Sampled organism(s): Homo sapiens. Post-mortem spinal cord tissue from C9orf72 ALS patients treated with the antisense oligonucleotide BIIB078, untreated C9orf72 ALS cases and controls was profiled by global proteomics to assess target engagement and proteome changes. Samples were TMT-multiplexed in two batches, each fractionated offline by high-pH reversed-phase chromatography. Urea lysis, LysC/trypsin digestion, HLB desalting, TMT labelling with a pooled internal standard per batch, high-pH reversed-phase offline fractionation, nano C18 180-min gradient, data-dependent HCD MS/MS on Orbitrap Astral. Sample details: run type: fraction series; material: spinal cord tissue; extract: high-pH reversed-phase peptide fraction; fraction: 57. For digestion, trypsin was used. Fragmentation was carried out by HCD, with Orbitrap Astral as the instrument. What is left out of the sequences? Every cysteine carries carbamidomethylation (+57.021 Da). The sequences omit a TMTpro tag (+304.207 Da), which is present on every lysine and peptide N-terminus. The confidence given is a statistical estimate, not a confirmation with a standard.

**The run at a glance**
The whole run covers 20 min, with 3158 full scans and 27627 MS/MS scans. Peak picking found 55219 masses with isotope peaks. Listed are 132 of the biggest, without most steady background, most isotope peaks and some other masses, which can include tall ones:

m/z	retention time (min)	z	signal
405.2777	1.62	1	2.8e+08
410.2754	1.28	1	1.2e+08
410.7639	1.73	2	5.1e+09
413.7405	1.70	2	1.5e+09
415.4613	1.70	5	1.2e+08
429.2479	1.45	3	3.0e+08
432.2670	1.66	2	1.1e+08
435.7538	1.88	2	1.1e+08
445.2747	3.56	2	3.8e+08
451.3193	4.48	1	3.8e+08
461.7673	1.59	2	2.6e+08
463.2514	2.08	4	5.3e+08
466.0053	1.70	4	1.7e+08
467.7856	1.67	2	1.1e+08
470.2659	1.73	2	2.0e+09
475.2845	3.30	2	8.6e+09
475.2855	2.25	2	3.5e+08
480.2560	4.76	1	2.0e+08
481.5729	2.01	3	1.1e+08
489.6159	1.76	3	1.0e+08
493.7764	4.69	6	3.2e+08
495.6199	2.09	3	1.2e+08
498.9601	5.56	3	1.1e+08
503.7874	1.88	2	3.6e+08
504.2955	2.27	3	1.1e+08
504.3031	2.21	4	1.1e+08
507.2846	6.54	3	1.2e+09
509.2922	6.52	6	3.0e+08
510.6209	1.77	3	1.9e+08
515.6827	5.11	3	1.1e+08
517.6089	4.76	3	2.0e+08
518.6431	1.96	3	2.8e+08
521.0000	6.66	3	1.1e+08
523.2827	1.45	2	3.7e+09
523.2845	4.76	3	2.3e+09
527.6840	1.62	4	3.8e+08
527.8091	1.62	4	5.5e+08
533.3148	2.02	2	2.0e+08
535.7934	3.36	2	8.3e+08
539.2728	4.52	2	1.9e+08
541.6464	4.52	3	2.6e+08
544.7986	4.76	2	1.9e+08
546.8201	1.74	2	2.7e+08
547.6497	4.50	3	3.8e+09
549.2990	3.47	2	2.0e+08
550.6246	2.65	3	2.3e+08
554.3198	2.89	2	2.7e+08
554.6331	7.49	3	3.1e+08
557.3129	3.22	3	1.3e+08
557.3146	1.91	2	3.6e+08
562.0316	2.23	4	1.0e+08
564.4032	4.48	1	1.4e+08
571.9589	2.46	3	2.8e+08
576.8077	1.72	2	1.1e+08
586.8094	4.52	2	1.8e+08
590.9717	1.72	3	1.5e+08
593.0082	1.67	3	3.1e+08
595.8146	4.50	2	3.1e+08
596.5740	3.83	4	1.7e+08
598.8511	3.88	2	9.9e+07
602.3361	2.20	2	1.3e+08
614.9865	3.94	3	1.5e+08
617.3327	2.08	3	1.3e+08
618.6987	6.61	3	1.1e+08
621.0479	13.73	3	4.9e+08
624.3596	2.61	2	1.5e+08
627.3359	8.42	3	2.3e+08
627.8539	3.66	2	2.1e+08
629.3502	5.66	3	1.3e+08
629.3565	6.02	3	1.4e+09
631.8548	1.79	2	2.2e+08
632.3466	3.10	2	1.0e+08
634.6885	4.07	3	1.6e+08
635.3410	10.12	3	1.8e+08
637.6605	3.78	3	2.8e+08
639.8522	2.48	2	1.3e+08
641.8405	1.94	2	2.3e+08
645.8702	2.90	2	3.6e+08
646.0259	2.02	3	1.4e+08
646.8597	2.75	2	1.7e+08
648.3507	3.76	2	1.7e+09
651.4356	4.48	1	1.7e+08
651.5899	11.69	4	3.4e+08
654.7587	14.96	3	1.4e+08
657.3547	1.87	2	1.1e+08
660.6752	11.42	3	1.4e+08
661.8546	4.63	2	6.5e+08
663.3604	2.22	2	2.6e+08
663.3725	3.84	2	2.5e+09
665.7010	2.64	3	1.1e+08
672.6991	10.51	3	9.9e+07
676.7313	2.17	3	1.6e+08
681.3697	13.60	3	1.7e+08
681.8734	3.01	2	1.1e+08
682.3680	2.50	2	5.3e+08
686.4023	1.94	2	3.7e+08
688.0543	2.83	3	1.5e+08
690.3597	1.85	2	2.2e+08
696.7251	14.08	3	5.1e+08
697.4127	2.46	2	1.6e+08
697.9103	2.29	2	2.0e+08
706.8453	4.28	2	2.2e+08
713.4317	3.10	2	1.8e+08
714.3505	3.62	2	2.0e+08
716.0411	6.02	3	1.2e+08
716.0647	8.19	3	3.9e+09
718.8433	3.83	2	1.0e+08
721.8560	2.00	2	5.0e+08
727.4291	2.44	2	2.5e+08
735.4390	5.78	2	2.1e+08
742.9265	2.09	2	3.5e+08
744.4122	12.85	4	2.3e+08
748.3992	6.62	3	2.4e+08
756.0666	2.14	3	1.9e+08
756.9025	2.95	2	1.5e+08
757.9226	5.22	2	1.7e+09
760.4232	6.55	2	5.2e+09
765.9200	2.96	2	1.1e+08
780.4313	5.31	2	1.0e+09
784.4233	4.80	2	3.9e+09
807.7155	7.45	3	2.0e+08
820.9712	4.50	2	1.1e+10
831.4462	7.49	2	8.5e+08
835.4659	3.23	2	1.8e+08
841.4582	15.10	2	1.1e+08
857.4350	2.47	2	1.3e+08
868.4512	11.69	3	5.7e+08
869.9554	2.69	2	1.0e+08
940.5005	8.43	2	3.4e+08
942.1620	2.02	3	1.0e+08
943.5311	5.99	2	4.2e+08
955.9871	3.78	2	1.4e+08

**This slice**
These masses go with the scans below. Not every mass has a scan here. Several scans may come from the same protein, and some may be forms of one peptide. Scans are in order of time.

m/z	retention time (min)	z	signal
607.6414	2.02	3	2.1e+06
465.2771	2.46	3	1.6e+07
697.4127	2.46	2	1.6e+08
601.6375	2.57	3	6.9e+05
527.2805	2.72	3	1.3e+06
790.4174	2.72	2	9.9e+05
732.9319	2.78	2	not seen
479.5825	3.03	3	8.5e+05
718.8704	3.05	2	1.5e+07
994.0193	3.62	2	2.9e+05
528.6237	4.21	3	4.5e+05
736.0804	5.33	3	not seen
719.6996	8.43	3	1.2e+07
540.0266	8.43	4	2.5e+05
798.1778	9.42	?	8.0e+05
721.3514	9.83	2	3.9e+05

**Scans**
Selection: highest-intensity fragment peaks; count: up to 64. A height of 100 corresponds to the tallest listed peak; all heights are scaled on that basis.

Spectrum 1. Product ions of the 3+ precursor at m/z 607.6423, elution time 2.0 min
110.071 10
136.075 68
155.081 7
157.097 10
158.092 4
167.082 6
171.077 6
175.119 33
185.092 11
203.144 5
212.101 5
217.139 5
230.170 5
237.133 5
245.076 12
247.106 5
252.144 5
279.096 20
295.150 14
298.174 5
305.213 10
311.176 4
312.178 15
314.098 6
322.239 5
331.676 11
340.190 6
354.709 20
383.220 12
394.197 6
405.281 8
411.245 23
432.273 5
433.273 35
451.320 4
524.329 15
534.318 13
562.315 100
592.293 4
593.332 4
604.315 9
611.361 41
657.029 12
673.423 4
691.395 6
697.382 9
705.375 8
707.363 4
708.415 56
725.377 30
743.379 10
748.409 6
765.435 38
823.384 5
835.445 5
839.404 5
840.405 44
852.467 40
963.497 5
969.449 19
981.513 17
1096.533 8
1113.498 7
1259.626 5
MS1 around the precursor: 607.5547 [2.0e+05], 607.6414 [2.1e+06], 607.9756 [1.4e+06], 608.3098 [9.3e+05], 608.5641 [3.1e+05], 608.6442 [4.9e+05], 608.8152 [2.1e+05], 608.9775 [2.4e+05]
Annotated peaks: y1 +R at 175.119 | y2 +H at 312.178 | y3 +V at 411.245 | y4 +I at 524.329 | y5 +S at 611.361 | y6 +P at 708.415 | y6²⁺ at 354.709 | y7 +G at 765.435 | y7²⁺ at 383.220 | y8 +S at 852.467 | y9 +E at 981.513 | y10 +D at 1096.533 | b1 +Q at 433.273 | b2 +E at 562.315 | b3 +Y at 725.377 | b4 +D at 840.405 | b5 +E at 969.449 | b7 +SG at 1113.498 | y1-NH3 at 158.092 | y2-NH3 at 295.150 | y6-NH3 at 691.395 | y7-NH3 at 748.409 | y8-NH3 at 835.445 | y9-H2O at 963.497 | b3-H2O at 707.363 | b4-NH3 at 823.384 | a1 at 405.281 | a2 at 534.318 | a3 at 697.382 | internal-GP at 155.081 | internal-PS-CO at 157.097 | internal-PS-H2O at 167.082 | internal-PS at 185.092 | internal-VH at 237.133 | internal-DE at 245.076 | internal-YD at 279.096 | internal-PSI at 298.174 | imm. H at 110.071 | imm. Y at 136.075 | intact tag at 305.213
Hits:
- QEYDESGPSIVHR (near certain, 99%)

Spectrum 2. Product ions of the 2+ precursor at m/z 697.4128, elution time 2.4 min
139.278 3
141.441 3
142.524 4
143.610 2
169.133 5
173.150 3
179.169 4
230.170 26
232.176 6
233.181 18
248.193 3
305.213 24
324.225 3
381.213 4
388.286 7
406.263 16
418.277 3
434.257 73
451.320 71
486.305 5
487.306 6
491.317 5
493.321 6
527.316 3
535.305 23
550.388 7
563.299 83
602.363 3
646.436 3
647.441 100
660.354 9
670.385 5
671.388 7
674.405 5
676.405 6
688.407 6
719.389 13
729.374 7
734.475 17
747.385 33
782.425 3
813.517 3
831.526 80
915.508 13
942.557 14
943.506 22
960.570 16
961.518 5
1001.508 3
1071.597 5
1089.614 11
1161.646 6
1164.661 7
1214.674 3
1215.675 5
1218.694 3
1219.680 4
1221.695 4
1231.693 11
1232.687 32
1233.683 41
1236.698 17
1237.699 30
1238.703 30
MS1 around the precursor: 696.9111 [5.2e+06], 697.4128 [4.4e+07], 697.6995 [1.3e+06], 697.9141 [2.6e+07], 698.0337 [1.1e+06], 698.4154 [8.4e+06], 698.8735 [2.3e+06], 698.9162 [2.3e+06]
Annotated peaks: y1 +K at 451.320 | y2 +V at 550.388 | y3 +P at 647.441 | y4 +S at 734.475 | y5 +P at 831.526 | y6 +E at 960.570 | b1 +E at 434.257 | b2 +E at 563.299 | b3 +P at 660.354 | b4 +S at 747.385 | b6 +PV at 943.506 | y5-H2O at 813.517 | y6-H2O at 942.557 | b4-H2O at 729.374 | a1 at 406.263 | a2 at 535.305 | a4 at 719.389 | a6 at 915.508 | prec-H2O²⁺ at 688.407 | internal-PSPV at 381.213 | intact tag at 305.213
Hits:
- EEPSPVK (near certain, 99%)

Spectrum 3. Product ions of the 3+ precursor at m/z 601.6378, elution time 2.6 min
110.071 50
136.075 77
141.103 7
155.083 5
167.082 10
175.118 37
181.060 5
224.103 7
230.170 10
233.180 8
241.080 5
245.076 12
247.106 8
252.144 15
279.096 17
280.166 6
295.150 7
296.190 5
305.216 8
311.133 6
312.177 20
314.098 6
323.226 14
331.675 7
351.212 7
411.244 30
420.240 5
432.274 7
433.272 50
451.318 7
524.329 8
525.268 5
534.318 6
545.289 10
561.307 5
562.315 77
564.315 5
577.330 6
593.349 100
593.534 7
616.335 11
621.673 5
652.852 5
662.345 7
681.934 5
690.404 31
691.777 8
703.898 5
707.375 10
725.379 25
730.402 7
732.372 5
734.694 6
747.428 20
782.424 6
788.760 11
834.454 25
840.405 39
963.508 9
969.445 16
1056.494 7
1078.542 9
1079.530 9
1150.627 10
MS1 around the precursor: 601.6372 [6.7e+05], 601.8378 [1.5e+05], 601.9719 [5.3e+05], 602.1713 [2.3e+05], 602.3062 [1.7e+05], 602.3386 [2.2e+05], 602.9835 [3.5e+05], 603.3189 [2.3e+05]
Relative to scan 1, the neutral mass is about 18.01 Da lighter. The peaks in common include scan 1's b2, b3, b4, b5, y1, y2, y3 and y4. Shifted by that mass: scan 1's y5 to 593.349, y6 to 690.404, y7 to 747.428, y8 to 834.454, y9 to 963.508.
Annotated peaks: y1 +R at 175.118 | y2 +H at 312.177 | y3 +V at 411.244 | y4 +I at 524.329 | y5 +S[-18.0106] at 593.349 | y6 +P at 690.404 | y7 +G at 747.428 | y8 +S at 834.454 | y9 +E at 963.508 | b1 +Q at 433.272 | b2 +E at 562.315 | b3 +Y at 725.379 | b4 +D at 840.405 | b5 +E at 969.445 | y2-NH3 at 295.150 | y7-NH3 at 730.402 | b2-NH3 at 545.289 | b3-H2O at 707.375 | a2 at 534.318 | internal-GP at 155.083 | internal-PS[-18.0106] at 167.082 | internal-GPS[-18.0106] at 224.103 | internal-DE at 245.076 | internal-YD at 279.096 | internal-PS[-18.0106]I at 280.166 | internal-SGPS[-18.0106] at 311.133 | imm. H at 110.071 | imm. Y at 136.075 | intact tag at 305.216
Hits:
- QEYDESGPS[-18.0106]IVHR (very likely, 90%)

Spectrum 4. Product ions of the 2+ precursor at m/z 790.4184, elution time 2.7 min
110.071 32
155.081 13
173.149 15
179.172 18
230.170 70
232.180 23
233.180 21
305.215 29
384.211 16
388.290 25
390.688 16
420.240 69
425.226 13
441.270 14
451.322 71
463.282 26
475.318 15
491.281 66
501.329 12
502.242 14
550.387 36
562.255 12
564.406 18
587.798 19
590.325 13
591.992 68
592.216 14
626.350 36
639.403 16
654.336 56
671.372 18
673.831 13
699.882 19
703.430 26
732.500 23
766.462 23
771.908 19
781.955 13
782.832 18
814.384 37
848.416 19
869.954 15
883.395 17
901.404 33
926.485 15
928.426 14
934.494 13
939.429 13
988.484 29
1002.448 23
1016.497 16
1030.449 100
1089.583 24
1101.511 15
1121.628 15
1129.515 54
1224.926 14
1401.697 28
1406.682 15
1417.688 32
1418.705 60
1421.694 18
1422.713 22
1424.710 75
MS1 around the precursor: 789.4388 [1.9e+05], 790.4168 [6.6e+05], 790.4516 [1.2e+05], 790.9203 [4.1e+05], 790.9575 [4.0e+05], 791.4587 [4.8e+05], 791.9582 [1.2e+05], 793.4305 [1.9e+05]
Annotated peaks: y1 +K at 451.322 | y2 +V at 550.387 | y4 +SE at 766.462 | y5 +C at 926.485 | b1 +D at 420.240 | b2 +A at 491.281 | b3 +Y at 654.336 | b4 +C at 814.384 | b5 +S at 901.404 | b6 +E at 1030.449 | b7 +V at 1129.515 | b5-H2O at 883.395 | a2 at 463.282 | a3 at 626.350 | a6 at 1002.448 | intact tag at 305.215
Hits:
- DAYCSEVK (near certain, 99%)

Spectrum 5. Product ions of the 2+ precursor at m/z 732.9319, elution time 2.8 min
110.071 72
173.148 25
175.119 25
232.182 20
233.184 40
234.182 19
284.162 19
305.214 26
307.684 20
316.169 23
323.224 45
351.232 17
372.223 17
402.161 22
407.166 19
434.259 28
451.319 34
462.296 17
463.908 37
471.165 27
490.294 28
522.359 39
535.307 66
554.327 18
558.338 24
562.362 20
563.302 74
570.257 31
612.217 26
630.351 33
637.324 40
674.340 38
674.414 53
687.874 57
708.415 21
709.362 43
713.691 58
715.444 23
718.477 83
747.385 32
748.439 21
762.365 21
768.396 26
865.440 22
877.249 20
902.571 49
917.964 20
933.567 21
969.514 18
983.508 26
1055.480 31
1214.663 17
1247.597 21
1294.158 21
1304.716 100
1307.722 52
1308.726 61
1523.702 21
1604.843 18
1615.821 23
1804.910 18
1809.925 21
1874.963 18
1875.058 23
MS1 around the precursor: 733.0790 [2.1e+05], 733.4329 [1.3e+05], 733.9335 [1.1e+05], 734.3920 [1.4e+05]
Against scan 2, the neutral mass is about 71.04 Da heavier. Recurring here: scan 2's b1, b2 and b4. Moved by the same mass: scan 2's y1 to 522.359 (y2 here), y3 to 718.477 (y4 here), y5 to 902.571 (y6 here).
Annotated peaks: y2 +KA at 522.359 | y4 +PV at 718.477 | y6 +PS at 902.571 | b1 +E at 434.259 | b2 +E at 563.302 | b4 +PS at 747.385 | y4-NH3²⁺ at 351.232 | a2 at 535.307 | intact tag at 305.214
Hits:
- EEPSPVKA (very likely, 95%)

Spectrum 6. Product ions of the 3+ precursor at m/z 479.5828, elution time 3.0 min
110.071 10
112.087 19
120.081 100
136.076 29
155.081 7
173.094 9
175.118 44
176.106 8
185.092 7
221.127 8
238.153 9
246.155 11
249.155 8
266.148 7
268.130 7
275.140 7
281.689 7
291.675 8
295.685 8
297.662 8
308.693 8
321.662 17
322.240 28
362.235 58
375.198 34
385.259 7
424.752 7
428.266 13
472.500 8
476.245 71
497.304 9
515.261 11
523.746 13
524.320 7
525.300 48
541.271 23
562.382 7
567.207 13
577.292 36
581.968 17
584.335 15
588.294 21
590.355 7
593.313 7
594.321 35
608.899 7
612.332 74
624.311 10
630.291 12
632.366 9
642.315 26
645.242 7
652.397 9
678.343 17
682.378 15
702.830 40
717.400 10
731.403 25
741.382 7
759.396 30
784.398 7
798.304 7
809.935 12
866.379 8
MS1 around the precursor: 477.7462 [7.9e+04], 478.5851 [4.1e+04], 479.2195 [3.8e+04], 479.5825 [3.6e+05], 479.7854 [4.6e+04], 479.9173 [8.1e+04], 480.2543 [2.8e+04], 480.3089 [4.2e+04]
Annotated peaks: y1 +R at 175.118 | y3 +AE at 375.198 | y4 +T at 476.245 | y5 +T at 577.292 | y6 +T at 678.343 | b1 +G at 362.235 | b2 +Y at 525.300 | b3 +S at 612.332 | b4 +F at 759.396 | b3-H2O at 594.321 | b4-H2O at 741.382 | a2 at 497.304 | a3 at 584.335 | a4 at 731.403 | internal-TA-H2O at 155.081 | internal-TA at 173.094 | imm. R-NH3 at 112.087 | imm. F at 120.081 | imm. Y at 136.076
Hits:
- GYSFTTTAER (near certain, 99%)

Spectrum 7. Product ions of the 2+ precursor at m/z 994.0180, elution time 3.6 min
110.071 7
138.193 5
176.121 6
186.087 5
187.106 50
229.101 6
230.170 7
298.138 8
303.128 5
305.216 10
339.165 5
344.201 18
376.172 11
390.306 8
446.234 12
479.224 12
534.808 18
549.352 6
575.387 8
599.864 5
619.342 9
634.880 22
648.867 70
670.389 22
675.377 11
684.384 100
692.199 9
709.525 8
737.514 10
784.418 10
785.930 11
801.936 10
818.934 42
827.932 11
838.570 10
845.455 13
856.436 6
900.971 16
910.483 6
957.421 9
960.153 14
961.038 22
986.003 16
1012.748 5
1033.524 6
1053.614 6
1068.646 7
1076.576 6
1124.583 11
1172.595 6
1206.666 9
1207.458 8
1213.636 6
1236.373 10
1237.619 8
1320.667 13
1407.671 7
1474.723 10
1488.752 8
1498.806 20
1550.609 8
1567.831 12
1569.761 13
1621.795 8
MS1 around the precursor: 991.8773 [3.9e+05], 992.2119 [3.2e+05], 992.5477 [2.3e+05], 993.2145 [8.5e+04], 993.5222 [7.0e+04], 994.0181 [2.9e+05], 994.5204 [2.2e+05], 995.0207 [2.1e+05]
Annotated peaks: y2 +PA at 187.106 | b1 +K at 737.514 | b2 +T at 838.570 | b6²⁺ at 648.867 | b7²⁺ +A at 684.384 | b8 +M at 1498.806 | b11²⁺ +SSQ at 900.971 | y3-NH3 at 298.138 | b7-H2O²⁺ at 675.377 | b9-H2O at 1567.831 | b9-H2O²⁺ at 784.418 | b10-H2O²⁺ at 827.932 | a1 at 709.525 | internal-SSQ at 303.128 | intact tag at 305.216
Hits:
- KTDDVEAMSSQPA (near certain, 99%)

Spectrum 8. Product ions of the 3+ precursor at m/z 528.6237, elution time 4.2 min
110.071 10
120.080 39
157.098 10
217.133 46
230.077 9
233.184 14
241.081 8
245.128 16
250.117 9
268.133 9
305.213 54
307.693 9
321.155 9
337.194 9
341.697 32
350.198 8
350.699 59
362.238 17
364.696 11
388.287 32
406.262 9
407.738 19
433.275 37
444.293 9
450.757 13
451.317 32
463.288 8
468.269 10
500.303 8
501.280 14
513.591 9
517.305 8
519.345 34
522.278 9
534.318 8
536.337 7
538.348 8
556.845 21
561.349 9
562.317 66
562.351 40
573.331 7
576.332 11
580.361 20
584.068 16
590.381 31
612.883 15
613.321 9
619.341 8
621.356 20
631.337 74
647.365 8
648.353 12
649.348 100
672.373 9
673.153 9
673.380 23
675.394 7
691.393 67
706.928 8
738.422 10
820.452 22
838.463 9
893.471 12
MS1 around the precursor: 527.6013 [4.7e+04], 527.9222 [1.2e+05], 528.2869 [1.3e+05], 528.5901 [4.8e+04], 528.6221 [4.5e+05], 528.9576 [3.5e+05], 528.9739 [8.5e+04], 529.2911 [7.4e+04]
Annotated peaks: y1 +K at 451.317 | y2 +E at 580.361 | y3 +E[-18.0106] at 691.393 | y4 +F at 838.463 | y5²⁺ +P at 468.269 | b1 +G at 362.238 | b2 +A at 433.275 | b3 +E at 562.317 | b4 +S at 649.348 | b6 +PF at 893.471 | y2-H2O at 562.351 | y3-H2O at 673.380 | y3-H2O²⁺ at 337.194 | y4-H2O at 820.452 | b4-H2O at 631.337 | a3 at 534.318 | a4 at 621.356 | internal-PF-CO at 217.133 | internal-E[-18.0106]E at 241.081 | internal-PF at 245.128 | imm. F at 120.080 | intact tag at 305.213
Hits:
- GAESPFE[-18.0106]EK (likely, 65%)
- GAESPFEE[-18.0106]K (long shot, 20%)
These differ only in where the modification sits.

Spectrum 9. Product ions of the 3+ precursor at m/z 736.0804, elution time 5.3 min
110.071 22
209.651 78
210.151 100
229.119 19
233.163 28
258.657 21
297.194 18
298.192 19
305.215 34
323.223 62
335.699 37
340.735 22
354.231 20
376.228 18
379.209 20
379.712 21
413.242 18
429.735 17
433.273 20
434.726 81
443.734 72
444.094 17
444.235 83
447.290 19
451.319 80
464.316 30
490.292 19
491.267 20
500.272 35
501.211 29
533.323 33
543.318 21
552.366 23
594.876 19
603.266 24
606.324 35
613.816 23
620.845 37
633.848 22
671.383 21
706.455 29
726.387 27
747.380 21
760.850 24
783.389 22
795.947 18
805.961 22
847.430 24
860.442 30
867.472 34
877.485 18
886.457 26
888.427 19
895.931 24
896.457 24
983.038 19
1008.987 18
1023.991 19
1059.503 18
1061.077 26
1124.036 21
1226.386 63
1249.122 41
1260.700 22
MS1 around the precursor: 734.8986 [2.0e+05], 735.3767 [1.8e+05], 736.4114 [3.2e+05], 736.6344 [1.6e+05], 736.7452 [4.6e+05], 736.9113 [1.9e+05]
Annotated peaks: y1 +K at 451.319 | y5 at 867.472 | b2 +EV at 533.323 | b3²⁺ +H at 335.699 | b4²⁺ +S at 379.209 | b5 +E at 886.457 | b5²⁺ at 443.734 | b6²⁺ +I at 500.272 | b8²⁺ +IQ at 620.845 | b5-H2O²⁺ at 434.726 | b6-H2O²⁺ at 491.267 | b10-NH3²⁺ at 726.387 | imm. H at 110.071 | intact tag at 305.215
Hits:
- EVHSEIIQVEATDK (near certain, 98%)

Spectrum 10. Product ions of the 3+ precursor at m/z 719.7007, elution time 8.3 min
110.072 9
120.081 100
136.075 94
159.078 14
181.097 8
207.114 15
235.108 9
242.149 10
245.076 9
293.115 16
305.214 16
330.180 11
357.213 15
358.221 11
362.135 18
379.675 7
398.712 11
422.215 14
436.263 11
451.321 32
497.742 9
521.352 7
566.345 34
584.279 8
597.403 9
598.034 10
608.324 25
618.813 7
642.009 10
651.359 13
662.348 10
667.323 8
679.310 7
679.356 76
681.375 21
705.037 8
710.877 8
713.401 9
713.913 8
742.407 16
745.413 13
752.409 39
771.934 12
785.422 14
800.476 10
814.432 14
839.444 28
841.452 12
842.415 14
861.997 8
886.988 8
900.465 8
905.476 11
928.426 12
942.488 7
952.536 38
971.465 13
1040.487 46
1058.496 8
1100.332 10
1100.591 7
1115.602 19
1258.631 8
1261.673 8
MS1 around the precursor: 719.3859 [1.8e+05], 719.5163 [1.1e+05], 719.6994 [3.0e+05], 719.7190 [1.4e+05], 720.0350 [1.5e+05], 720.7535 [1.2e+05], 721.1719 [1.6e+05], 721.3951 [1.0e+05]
Annotated peaks: y1 +K at 451.321 | y2 +D at 566.345 | y3 +D at 681.375 | y4 +A at 752.409 | y5 +S at 839.444 | y6 +L at 952.536 | b3 +SES at 608.324 | b4 +A at 679.356 | b5 +Y at 842.415 | b6 +E at 971.465 | b7 +S at 1058.496 | b7-H2O at 1040.487 | a4 at 651.359 | a5 at 814.432 | internal-SA at 159.078 | internal-AY-CO at 207.114 | internal-AY at 235.108 | internal-YE at 293.115 | imm. F at 120.081 | imm. Y at 136.075 | intact tag at 305.214
Hits:
- SESAYESFLSADDK (near certain, 99%)

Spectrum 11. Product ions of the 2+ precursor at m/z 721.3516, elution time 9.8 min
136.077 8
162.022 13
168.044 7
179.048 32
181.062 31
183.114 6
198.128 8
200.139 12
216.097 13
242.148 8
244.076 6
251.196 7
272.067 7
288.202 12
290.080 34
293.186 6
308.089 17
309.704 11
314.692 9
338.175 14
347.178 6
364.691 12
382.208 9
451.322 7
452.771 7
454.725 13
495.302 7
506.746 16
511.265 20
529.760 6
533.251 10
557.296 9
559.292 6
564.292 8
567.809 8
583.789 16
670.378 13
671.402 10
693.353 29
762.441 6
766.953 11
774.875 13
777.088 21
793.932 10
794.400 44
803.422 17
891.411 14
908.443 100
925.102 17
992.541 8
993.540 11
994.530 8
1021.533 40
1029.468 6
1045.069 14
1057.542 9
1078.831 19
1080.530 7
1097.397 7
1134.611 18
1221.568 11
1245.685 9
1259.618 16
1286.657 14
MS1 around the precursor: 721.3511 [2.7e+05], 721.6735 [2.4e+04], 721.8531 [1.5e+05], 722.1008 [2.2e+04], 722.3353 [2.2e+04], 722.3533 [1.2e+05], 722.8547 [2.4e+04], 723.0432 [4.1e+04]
Annotated peaks: y1 +C at 179.048 | y2 +E at 308.089 | b3 +SWD at 693.353 | b4 +T at 794.400 | b5 +N at 908.443 | b6 +L at 1021.533 | b7 +I at 1134.611 | y2-H2O at 290.080 | b5-NH3 at 891.411
Hits:
- SWDTNLIEC (near certain, 99%)

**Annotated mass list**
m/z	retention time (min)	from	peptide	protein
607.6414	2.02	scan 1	QEYDESGPSIVHR	ACTG1 (or a close relative)
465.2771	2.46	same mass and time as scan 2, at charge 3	EEPSPVK	MAP1B
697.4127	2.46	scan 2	EEPSPVK	MAP1B
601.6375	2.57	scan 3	QEYDESGPS[-18.0106]IVHR	ACTG1 (or a close relative)
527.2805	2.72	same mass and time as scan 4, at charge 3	DAYCSEVK	MAP1B
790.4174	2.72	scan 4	DAYCSEVK	MAP1B
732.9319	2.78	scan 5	EEPSPVKA	MAP1B
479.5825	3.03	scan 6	GYSFTTTAER	ACTG1 (or a close relative)
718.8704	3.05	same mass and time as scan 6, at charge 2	GYSFTTTAER	ACTG1 (or a close relative)
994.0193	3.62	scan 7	KTDDVEAMSSQPA	MAP1B
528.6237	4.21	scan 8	GAESPFE[-18.0106]EK (site uncertain)	MAP1B
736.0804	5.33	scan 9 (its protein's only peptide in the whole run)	EVHSEIIQVEATDK	FAT1 (rests on one peptide)
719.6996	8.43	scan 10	SESAYESFLSADDK	MAP1B
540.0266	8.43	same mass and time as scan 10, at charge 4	SESAYESFLSADDK	MAP1B
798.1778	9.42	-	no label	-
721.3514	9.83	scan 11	SWDTNLIEC	MAP1B

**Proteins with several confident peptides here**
- Scans 1, 3 and 6: 2 peptides of Actin, cytoplasmic 2 (ACTG1, P63261). These scans cover residues 197-206 and 360-372 of its 375 residues. Each could also come from a close relative.
- Scans 2, 4, 5, 7, 8, 10 and 11: 7 peptides of Microtubule-associated protein 1B (MAP1B, P46821). These scans cover residues 65-73, 611-618, 1225-1232, 1406-1419, 1424-1432 and 1477-1489 of its 2468 residues.